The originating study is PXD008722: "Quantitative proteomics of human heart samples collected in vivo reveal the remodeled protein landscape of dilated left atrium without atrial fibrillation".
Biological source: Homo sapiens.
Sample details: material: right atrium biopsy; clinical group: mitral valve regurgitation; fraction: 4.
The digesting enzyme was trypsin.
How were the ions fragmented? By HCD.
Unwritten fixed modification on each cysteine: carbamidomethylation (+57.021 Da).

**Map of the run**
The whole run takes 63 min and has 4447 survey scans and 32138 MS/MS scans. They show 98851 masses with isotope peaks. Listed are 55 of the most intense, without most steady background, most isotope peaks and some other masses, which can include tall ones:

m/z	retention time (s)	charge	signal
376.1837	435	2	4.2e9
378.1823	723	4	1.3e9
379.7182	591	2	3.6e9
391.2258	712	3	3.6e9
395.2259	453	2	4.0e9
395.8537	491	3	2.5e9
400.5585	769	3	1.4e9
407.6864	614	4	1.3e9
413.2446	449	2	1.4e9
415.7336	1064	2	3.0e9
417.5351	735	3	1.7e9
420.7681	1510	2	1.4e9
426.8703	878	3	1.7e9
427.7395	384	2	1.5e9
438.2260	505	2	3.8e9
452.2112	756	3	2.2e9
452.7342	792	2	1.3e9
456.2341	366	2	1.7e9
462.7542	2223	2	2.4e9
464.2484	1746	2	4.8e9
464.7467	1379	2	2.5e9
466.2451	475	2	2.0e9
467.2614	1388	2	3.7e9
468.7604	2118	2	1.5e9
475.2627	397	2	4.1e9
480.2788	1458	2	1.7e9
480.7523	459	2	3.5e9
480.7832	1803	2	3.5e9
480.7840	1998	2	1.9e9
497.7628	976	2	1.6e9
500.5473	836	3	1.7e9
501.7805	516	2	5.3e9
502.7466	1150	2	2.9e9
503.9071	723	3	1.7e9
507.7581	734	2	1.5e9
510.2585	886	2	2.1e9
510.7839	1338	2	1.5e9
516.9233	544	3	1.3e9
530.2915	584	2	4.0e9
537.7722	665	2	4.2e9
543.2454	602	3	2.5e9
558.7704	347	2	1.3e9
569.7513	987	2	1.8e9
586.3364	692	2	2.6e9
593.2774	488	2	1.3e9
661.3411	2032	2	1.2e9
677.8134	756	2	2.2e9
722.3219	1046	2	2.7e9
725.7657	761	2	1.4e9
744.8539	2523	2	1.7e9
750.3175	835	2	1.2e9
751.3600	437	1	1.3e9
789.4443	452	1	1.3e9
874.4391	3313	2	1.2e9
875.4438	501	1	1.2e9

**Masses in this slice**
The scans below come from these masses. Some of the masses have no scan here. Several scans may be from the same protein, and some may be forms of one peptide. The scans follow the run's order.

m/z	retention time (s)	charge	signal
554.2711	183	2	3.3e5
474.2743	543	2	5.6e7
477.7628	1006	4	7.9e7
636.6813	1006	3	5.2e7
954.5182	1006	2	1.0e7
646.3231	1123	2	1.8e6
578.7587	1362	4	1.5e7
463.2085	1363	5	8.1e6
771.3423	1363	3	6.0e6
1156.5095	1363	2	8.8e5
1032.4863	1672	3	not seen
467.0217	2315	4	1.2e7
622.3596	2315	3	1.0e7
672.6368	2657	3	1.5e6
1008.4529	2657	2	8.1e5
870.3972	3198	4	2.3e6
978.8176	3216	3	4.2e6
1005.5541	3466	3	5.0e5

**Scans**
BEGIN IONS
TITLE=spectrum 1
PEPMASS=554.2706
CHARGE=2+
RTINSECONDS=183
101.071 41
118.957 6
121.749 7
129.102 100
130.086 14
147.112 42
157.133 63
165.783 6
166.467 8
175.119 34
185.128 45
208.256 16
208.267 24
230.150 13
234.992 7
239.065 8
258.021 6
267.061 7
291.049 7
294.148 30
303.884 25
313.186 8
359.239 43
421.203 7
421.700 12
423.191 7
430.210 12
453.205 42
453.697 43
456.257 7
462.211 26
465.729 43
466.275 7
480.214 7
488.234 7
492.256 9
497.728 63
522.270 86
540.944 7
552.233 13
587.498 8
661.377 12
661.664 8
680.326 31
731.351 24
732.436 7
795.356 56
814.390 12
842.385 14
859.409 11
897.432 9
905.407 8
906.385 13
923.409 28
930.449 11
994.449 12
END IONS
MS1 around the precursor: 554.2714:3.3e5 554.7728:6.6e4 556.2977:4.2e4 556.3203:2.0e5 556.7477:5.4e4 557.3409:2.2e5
Proposed peptide: LAQDKEEM[+15.9949]K [99%]
Protein: Golgin subfamily A member 2 (GOLGA2, Q08379)
Assignments: [(101.071, "immonium Q"), (129.102, "y1-H2O"), (130.086, "y1-NH3"), (147.112, "y1"), (157.133, "a2"), (185.128, "b2"), (230.150, "y2-CH4SO"), (294.148, "y2"), (313.186, "b3"), (423.191, "y3"), (430.210, "y7-CH4SO++"), (453.205, "y7-H2O++"), (453.697, "y7-NH3++"), (462.211, "y7++"), (465.729, "y8-CH4SO++"), (488.234, "y4-CH4SO"), (497.728, "y8++"), (522.270, "p-CH4SO++"), (552.233, "y4"), (680.326, "y5"), (731.351, "y6-CH4SO"), (795.356, "y6"), (814.390, "b7"), (859.409, "y7-CH4SO"), (897.432, "b8-CH4SO"), (905.407, "y7-H2O"), (906.385, "y7-NH3"), (923.409, "y7"), (930.449, "y8-CH4SO"), (994.449, "y8")]

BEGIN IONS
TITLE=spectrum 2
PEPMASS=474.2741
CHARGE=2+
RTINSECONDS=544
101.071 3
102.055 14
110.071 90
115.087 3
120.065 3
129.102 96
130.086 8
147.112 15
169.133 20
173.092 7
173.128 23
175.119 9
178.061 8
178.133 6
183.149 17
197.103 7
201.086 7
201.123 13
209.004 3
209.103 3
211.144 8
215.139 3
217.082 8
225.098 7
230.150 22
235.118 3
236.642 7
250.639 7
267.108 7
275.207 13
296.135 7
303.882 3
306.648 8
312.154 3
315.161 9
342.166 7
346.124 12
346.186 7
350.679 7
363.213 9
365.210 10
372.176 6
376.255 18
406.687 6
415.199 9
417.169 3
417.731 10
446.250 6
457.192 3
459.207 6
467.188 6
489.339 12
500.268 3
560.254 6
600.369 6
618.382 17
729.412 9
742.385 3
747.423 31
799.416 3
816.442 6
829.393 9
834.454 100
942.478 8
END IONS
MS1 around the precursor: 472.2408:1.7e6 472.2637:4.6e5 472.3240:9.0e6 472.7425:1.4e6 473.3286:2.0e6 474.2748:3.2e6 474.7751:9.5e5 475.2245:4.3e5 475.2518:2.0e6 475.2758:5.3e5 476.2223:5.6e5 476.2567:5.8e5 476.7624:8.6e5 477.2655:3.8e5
Proposed peptide: ISEEITKK [99%]
Protein: Titin (TTN, Q8WZ42)
Assignments: [(102.055, "immonium E"), (129.102, "y1-H2O"), (130.086, "y1-NH3"), (147.112, "y1"), (173.128, "a2"), (201.123, "b2"), (275.207, "y2"), (312.154, "b3-H2O"), (346.124, "internal SEE"), (365.210, "y6-H2O++"), (372.176, "internal EEI"), (376.255, "y3"), (417.731, "y7++"), (459.207, "b4"), (489.339, "y4"), (600.369, "y5-H2O"), (618.382, "y5"), (729.412, "y6-H2O"), (747.423, "y6"), (816.442, "y7-H2O"), (834.454, "y7")]

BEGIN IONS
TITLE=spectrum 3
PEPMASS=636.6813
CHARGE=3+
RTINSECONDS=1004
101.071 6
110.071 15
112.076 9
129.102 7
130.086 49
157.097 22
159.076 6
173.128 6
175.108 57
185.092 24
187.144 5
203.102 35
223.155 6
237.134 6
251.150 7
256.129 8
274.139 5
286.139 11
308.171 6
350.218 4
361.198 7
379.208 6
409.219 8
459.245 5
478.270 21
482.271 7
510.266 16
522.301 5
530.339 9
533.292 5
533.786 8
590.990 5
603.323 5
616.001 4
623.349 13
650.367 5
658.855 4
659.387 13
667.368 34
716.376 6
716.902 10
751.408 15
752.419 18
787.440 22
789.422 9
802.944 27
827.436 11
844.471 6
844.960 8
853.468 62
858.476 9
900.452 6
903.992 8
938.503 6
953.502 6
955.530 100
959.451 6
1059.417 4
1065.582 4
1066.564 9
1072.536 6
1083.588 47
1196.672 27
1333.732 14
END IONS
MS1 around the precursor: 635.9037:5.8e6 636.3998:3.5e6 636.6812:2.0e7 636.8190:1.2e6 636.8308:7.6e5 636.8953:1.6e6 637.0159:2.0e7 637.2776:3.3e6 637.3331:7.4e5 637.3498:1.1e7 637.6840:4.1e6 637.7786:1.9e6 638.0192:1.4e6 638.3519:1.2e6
Proposed peptide: TTTTAVHIQPAQEQVRK [99%]
Protein: Titin (TTN, Q8WZ42)
Assignments: [(101.071, "immonium Q"), (110.071, "immonium H"), (129.102, "y1-H2O"), (130.086, "y1-NH3"), (175.108, "a2"), (185.092, "b2-H2O"), (203.102, "b2"), (223.155, "internal HI-CO"), (237.134, "internal VH"), (251.150, "internal HI"), (256.129, "internal TTA-H2O"), (274.139, "internal TTA"), (286.139, "b3-H2O"), (308.171, "internal AVH"), (350.218, "internal VHI"), (379.208, "internal HIQ"), (409.219, "internal TAVH"), (478.270, "y8++"), (530.339, "y4"), (533.292, "y9-H2O++"), (533.786, "y9-NH3++"), (658.855, "y11-NH3++"), (659.387, "y5"), (667.368, "y11++"), (716.902, "y12++"), (752.419, "y13++"), (787.440, "y6"), (802.944, "y14++"), (844.471, "y15-H2O++"), (844.960, "y15-NH3++"), (853.468, "y15++"), (858.476, "y7"), (903.992, "y16++"), (938.503, "y8-NH3"), (953.502, "b9"), (955.530, "y8"), (1065.582, "y9-H2O"), (1066.564, "y9-NH3"), (1083.588, "y9"), (1196.672, "y10"), (1333.732, "y11")]

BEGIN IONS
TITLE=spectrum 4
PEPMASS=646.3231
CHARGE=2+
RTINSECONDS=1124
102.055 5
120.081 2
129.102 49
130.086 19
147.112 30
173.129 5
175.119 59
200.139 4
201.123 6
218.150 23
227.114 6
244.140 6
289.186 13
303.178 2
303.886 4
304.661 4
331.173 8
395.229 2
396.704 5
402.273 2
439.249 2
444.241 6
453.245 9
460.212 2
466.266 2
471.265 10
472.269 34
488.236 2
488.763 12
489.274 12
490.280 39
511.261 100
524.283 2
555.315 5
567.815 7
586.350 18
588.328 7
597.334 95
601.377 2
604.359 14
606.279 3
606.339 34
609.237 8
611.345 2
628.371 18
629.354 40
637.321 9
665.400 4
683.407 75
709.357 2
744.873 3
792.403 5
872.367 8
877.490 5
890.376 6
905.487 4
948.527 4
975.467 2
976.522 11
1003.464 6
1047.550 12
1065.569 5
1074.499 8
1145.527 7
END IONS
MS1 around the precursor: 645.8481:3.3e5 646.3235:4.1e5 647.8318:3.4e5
Proposed peptide: SRSPT[+79.9663]PPSIAAK [90%]; alternatively SRS[+79.9663]PTPPSIAAK [5%]
Protein: Titin (TTN, Q8WZ42)
Assignments, taking the likeliest candidate: [(129.102, "y1-H2O"), (130.086, "y1-NH3"), (147.112, "y1"), (200.139, "y2-H2O"), (201.123, "y2-NH3"), (218.150, "y2"), (227.114, "b2-NH3"), (244.140, "b2"), (289.186, "y3"), (303.178, "a3"), (304.661, "b6-H3PO4++"), (331.173, "b3"), (395.229, "internal PPSI"), (396.704, "b8-H3PO4++"), (402.273, "y4"), (453.245, "b9-H3PO4++"), (466.266, "internal PPSIA"), (488.763, "b10-H3PO4++"), (511.261, "b5-H3PO4"), (524.283, "b11-H3PO4++"), (586.350, "y6"), (597.334, "p-H3PO4++"), (609.237, "b5"), (637.321, "p-H2O++"), (665.400, "y7-H2O"), (683.407, "y7"), (792.403, "b8-H3PO4"), (872.367, "b8-H2O"), (890.376, "b8"), (905.487, "b9-H3PO4"), (975.467, "a9"), (976.522, "b10-H3PO4"), (1003.464, "b9"), (1047.550, "b11-H3PO4"), (1074.499, "b10"), (1145.527, "b11")]

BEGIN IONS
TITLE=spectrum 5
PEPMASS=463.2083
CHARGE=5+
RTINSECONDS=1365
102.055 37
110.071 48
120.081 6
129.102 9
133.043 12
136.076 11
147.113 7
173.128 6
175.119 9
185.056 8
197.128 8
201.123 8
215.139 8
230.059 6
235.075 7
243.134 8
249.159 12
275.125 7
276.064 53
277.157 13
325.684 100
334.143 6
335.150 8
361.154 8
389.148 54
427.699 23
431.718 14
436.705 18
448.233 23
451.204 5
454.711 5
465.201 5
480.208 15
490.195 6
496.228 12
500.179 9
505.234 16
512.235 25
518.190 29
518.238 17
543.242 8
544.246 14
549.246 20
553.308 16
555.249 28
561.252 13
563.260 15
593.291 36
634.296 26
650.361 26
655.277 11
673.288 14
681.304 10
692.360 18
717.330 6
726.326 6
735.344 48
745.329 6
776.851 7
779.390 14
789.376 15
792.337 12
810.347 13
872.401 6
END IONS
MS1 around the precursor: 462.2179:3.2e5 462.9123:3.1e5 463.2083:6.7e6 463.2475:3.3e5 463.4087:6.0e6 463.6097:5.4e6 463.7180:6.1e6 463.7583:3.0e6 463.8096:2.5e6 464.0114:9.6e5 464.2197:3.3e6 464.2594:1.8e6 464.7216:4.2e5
Proposed peptide: CDLELETNGRDHHTADLCR [99%]
Protein: Protein-glutamine gamma-glutamyltransferase 2 (TGM2, P21980)
Assignments: [(102.055, "immonium E"), (110.071, "immonium H"), (133.043, "a1"), (175.119, "y1"), (215.139, "internal LE-CO"), (243.134, "internal LE"), (275.125, "internal HH"), (276.064, "b2"), (335.150, "y2"), (361.154, "a3"), (389.148, "b3"), (427.699, "y7-H2O++"), (436.705, "y7++"), (448.233, "y3"), (490.195, "a4"), (496.228, "y8-H2O++"), (500.179, "b4-H2O"), (505.234, "y8++"), (518.190, "b4"), (518.238, "y13+++"), (561.252, "y14+++"), (563.260, "y4"), (634.296, "y5"), (717.330, "y6-H2O"), (726.326, "y12++"), (735.344, "y6"), (776.851, "y13++"), (872.401, "y7")]

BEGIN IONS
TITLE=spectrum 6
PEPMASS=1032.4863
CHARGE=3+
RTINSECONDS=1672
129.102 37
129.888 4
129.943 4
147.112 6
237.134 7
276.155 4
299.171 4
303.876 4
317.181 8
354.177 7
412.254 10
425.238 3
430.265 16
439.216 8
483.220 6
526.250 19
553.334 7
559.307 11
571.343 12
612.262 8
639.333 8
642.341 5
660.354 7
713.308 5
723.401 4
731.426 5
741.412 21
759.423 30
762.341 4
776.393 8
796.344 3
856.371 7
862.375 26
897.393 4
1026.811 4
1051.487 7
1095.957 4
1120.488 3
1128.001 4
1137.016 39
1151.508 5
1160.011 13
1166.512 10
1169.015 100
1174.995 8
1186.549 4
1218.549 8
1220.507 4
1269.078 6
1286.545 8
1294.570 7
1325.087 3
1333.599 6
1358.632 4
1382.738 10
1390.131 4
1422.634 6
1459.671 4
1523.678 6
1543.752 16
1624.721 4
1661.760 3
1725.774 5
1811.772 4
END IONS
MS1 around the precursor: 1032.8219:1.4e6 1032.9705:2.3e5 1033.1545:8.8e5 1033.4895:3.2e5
Proposed peptide: STKLETVPGAQEETTTQQDQM[+15.9949]HLSYEK [99%]
Protein: Titin (TTN, Q8WZ42)
Assignments: [(129.102, "y1-H2O"), (147.112, "y1"), (276.155, "y2"), (299.171, "b3-H2O"), (317.181, "b3"), (354.177, "internal PGAQ"), (412.254, "b4-H2O"), (430.265, "b4"), (439.216, "y3"), (483.220, "internal PGAQE"), (526.250, "y4"), (559.307, "b5"), (612.262, "internal PGAQEE"), (639.333, "y5"), (642.341, "b6-H2O"), (660.354, "b6"), (731.426, "a7"), (741.412, "b7-H2O"), (759.423, "b7"), (762.341, "y12++"), (776.393, "y6"), (1026.811, "p-NH3+++"), (1051.487, "y8"), (1120.488, "y19++"), (1137.016, "y20-CH4SO++"), (1160.011, "y20-H2O++"), (1166.512, "y9"), (1169.015, "y20++"), (1186.549, "y21-CH4SO++"), (1218.549, "y21++"), (1269.078, "y22++"), (1294.570, "y10"), (1325.087, "y23-NH3++"), (1333.599, "y23++"), (1358.632, "y11-CH4SO"), (1390.131, "y24++"), (1422.634, "y11"), (1459.671, "y12-CH4SO"), (1523.678, "y12"), (1624.721, "y13"), (1725.774, "y14")]

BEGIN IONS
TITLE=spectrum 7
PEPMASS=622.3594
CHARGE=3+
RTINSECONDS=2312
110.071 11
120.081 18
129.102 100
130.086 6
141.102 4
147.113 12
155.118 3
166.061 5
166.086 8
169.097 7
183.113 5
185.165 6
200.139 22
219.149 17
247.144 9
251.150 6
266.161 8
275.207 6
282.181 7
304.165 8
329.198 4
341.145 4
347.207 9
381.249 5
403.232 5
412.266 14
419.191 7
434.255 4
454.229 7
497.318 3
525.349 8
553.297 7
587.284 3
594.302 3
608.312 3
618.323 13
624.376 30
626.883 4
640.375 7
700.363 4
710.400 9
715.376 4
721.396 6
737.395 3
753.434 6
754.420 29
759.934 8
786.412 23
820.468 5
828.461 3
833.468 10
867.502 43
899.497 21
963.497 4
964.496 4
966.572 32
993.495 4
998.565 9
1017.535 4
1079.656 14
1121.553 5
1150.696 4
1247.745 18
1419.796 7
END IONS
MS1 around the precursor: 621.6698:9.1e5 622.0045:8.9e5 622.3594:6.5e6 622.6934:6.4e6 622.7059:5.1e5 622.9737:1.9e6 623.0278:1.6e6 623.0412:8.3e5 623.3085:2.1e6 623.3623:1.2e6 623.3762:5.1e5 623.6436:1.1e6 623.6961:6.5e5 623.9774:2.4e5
Proposed peptide: AKFVGDPALVLNDIHKK [99%]
Protein: Dystroglycan 1 (DAG1, Q14118)
Assignments: [(110.071, "immonium H"), (120.081, "immonium F"), (129.102, "y1-H2O"), (130.086, "y1-NH3"), (141.102, "internal PA-CO"), (147.113, "y1"), (169.097, "internal PA"), (183.113, "b2-NH3"), (200.139, "b2"), (219.149, "internal FV-CO"), (247.144, "internal FV"), (251.150, "internal IH"), (266.161, "internal HK"), (275.207, "y2"), (282.181, "internal PAL"), (304.165, "internal FVG"), (329.198, "b3-H2O"), (341.145, "internal GDPA"), (347.207, "b3"), (381.249, "internal PALV"), (412.266, "y3"), (419.191, "internal FVGD"), (434.255, "y7++"), (525.349, "y4"), (618.323, "b6"), (624.376, "y11++"), (640.375, "y5"), (710.400, "y13++"), (715.376, "b7"), (737.395, "y6-NH3"), (754.420, "y6"), (759.934, "y14++"), (786.412, "b8"), (833.468, "y15++"), (867.502, "y7"), (899.497, "b9"), (966.572, "y8"), (998.565, "b10"), (1079.656, "y9"), (1150.696, "y10"), (1247.745, "y11"), (1419.796, "y13")]

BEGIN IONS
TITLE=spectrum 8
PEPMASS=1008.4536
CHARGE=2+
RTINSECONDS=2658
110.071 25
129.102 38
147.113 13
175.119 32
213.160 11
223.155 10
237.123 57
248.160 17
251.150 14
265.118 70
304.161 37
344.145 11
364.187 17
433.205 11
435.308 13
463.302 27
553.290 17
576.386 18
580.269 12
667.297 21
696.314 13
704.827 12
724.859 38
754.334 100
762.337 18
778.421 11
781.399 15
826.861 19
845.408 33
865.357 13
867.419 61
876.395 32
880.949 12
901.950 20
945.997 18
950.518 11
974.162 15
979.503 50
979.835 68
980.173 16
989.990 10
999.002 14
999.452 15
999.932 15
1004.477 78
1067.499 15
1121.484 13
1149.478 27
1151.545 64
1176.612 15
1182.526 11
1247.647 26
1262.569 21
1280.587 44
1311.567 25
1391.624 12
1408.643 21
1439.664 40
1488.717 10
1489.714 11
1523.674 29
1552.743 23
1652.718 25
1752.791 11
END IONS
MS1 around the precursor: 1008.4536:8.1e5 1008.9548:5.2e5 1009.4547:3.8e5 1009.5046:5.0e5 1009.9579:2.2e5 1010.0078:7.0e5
Proposed peptide: TYVEDQEFHISSFEER [99%]
Protein: Titin (TTN, Q8WZ42)
Assignments: [(110.071, "immonium H"), (175.119, "y1"), (223.155, "internal HI-CO"), (237.123, "a2"), (251.150, "internal HI"), (265.118, "b2"), (304.161, "y2"), (344.145, "internal VED"), (364.187, "b3"), (433.205, "y3"), (580.269, "y4"), (667.297, "y5"), (696.314, "y11-NH3++"), (704.827, "y11++"), (754.334, "y6"), (762.337, "y12++"), (826.861, "y13++"), (865.357, "b7"), (867.419, "y7"), (876.395, "y14++"), (999.452, "p-H2O++"), (999.932, "p-NH3++"), (1004.477, "y8"), (1121.484, "a9"), (1149.478, "b9"), (1151.545, "y9"), (1262.569, "b10"), (1280.587, "y10"), (1391.624, "y11-NH3"), (1408.643, "y11"), (1523.674, "y12"), (1652.718, "y13")]

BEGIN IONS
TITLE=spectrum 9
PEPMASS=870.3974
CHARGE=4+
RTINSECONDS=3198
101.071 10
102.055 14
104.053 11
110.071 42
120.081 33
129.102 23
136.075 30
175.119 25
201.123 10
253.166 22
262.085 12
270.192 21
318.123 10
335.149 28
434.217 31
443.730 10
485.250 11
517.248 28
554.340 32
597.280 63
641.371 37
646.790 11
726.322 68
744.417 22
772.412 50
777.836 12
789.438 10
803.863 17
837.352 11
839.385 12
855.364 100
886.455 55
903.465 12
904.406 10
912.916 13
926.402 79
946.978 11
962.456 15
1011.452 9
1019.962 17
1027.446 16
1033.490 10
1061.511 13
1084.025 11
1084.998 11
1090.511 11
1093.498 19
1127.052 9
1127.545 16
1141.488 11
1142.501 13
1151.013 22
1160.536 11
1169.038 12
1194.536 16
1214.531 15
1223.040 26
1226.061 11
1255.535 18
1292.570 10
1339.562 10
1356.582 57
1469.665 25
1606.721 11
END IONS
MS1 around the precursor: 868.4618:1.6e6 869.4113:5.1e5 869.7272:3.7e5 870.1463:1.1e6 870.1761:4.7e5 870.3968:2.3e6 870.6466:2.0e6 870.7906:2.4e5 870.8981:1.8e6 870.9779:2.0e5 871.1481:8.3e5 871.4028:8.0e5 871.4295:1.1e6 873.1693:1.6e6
Proposed peptide: IRVGQSMNM[+15.9949]GSDFDVFAHITNNTAEEYVCR isolated at M+1 [99%]
Protein: Protein-glutamine gamma-glutamyltransferase 2 (TGM2, P21980)
Assignments: [(101.071, "immonium Q"), (102.055, "immonium E"), (104.053, "immonium M"), (110.071, "immonium H"), (120.081, "immonium F"), (136.075, "immonium Y"), (175.119, "y1"), (253.166, "b2-NH3"), (262.085, "internal NM[+15.9949]"), (270.192, "b2"), (318.123, "y2-NH3"), (335.149, "y2"), (434.217, "y3"), (443.730, "b8++"), (517.248, "b9++"), (554.340, "b5"), (597.280, "y4"), (641.371, "b6"), (646.790, "b12++"), (726.322, "y5"), (744.417, "a7"), (772.412, "b7"), (777.836, "b14++"), (803.863, "y13++"), (837.352, "y6-H2O"), (839.385, "y14++"), (855.364, "y6"), (886.455, "b8"), (904.406, "y15-NH3++"), (912.916, "y15++"), (926.402, "y7"), (962.456, "y16++"), (1011.452, "y17-NH3++"), (1019.962, "y17++"), (1027.446, "y8"), (1033.490, "b9"), (1090.511, "b10"), (1093.498, "y18++"), (1141.488, "y9"), (1142.501, "y19-NH3++"), (1151.013, "y19++"), (1169.038, "b21++"), (1194.536, "y20++"), (1214.531, "y21-NH3++"), (1223.040, "y21++"), (1226.061, "b22++"), (1255.535, "y10"), (1292.570, "b12"), (1339.562, "y11-NH3"), (1356.582, "y11"), (1469.665, "y12"), (1606.721, "y13")]

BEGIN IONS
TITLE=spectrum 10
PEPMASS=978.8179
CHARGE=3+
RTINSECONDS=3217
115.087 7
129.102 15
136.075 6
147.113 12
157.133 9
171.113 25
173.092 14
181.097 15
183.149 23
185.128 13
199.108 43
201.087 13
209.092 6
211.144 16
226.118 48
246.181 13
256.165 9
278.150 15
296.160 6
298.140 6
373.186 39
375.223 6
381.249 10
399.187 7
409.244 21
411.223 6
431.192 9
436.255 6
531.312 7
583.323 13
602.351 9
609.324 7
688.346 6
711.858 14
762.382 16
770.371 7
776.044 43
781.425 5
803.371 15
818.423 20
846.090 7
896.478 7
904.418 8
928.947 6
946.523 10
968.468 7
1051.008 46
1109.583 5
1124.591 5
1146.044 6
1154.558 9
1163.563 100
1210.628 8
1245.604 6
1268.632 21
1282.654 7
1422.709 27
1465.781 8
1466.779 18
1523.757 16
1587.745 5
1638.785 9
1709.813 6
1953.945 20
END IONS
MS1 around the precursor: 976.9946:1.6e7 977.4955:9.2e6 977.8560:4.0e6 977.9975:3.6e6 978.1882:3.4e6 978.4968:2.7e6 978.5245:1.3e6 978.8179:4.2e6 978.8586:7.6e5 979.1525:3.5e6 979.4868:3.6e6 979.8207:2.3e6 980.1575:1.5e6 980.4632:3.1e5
Proposed peptide: AEPTPLPQFPFADTPDTYKSEAGVEVK [99%]
Protein: Titin (TTN, Q8WZ42)
Assignments: [(129.102, "y1-H2O"), (136.075, "immonium Y"), (147.113, "y1"), (171.113, "internal PT-CO"), (173.092, "a2"), (181.097, "internal PT-H2O"), (183.149, "internal PL-CO"), (199.108, "internal PT"), (201.087, "b2"), (211.144, "internal PL"), (226.118, "internal PQ"), (246.181, "y2"), (278.150, "internal PTP-H2O"), (296.160, "internal PTP"), (298.140, "b3"), (373.186, "internal PQF"), (375.223, "y3"), (399.187, "b4"), (409.244, "internal PTPL"), (431.192, "internal PFAD"), (436.255, "internal PLPQ"), (531.312, "y5"), (583.323, "internal PLPQF"), (602.351, "y6"), (609.324, "b6"), (688.346, "internal PQFPFA"), (711.858, "y13++"), (762.382, "y14++"), (818.423, "y8"), (928.947, "y17++"), (946.523, "y9"), (968.468, "y18-H2O++"), (1051.008, "y19++"), (1109.583, "y10"), (1154.558, "y21-H2O++"), (1163.563, "y21++"), (1210.628, "y11"), (1268.632, "y23++"), (1422.709, "y13"), (1523.757, "y14"), (1638.785, "y15"), (1709.813, "y16"), (1953.945, "y18")]

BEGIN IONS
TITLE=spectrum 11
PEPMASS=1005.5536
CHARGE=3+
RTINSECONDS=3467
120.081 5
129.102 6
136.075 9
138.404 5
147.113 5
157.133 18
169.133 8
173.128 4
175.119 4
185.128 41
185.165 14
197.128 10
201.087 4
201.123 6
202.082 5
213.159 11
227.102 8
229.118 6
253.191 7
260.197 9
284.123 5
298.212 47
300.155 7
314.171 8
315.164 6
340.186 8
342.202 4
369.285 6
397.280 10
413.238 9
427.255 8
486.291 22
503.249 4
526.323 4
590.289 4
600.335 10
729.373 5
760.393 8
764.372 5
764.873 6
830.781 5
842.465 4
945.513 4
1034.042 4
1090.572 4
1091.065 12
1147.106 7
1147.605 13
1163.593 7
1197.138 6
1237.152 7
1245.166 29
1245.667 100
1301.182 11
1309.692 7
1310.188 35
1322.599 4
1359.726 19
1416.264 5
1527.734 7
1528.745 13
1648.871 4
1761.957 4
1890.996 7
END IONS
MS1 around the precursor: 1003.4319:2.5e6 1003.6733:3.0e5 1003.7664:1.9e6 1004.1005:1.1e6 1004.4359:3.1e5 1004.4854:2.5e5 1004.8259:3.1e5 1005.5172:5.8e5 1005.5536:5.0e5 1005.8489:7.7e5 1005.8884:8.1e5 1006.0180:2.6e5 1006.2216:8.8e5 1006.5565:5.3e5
Proposed peptide: ALLVEPVINSYLLAERDLYLENPEIK [90%]
Protein: Protein-glutamine gamma-glutamyltransferase 2 (TGM2, P21980)
Assignments: [(129.102, "y1-H2O"), (136.075, "immonium Y"), (147.113, "y1"), (157.133, "a2"), (185.128, "b2"), (260.197, "y2"), (298.212, "b3"), (314.171, "internal LAE"), (340.186, "internal PEI"), (342.202, "internal LVE"), (369.285, "a4"), (397.280, "b4"), (427.255, "internal LLAE"), (486.291, "y4"), (526.323, "b5"), (600.335, "y5"), (729.373, "y6"), (842.465, "y7"), (1090.572, "y18++"), (1147.106, "y19++"), (1147.605, "y19++ M+1"), (1245.166, "y21++"), (1301.182, "y22-NH3++"), (1309.692, "y22++")]
Looks chimeric with: SNLVGMGVIPLEYLPGENADALGLTGQER/3 at m/z 1005.18, with y1 175.119, b2 202.082, b3 315.164, y5 590.289, y7 760.393, y15 1527.734

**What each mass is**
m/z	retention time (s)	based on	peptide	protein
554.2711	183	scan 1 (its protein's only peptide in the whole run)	LAQDKEEM[+15.9949]K	GOLGA2 (rests on one peptide)
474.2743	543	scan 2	ISEEITKK	TTN
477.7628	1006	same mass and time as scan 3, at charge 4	TTTTAVHIQPAQEQVRK	TTN
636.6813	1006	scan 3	TTTTAVHIQPAQEQVRK	TTN
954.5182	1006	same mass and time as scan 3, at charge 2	TTTTAVHIQPAQEQVRK	TTN
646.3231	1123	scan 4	SRSPT[+79.9663]PPSIAAK (site uncertain)	TTN
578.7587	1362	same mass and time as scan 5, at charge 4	CDLELETNGRDHHTADLCR	TGM2
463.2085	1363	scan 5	CDLELETNGRDHHTADLCR	TGM2
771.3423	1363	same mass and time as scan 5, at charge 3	CDLELETNGRDHHTADLCR	TGM2
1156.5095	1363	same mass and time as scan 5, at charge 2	CDLELETNGRDHHTADLCR	TGM2
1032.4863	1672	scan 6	STKLETVPGAQEETTTQQDQM[+15.9949]HLSYEK	TTN
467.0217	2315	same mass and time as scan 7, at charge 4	AKFVGDPALVLNDIHKK	DAG1
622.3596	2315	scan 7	AKFVGDPALVLNDIHKK	DAG1
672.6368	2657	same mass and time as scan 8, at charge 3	TYVEDQEFHISSFEER	TTN
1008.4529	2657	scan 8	TYVEDQEFHISSFEER	TTN
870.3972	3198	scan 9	IRVGQSMNM[+15.9949]GSDFDVFAHITNNTAEEYVCR isolated at M+1	TGM2
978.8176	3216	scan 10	AEPTPLPQFPFADTPDTYKSEAGVEVK	TTN
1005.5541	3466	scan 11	ALLVEPVINSYLLAERDLYLENPEIK	TGM2

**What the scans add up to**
- Scans 2, 3, 4, 6, 8 and 10: 6 peptides of Titin (TTN, Q8WZ42). These scans cover residues 263-274, 453-469, 539-546, 574-600, 873-899 and 1238-1253 of its 34350 residues.
- Scans 5, 9 and 11: 3 peptides of Protein-glutamine gamma-glutamyltransferase 2 (TGM2, P21980). These scans cover residues 10-28, 477-506 and 565-590 of its 687 residues.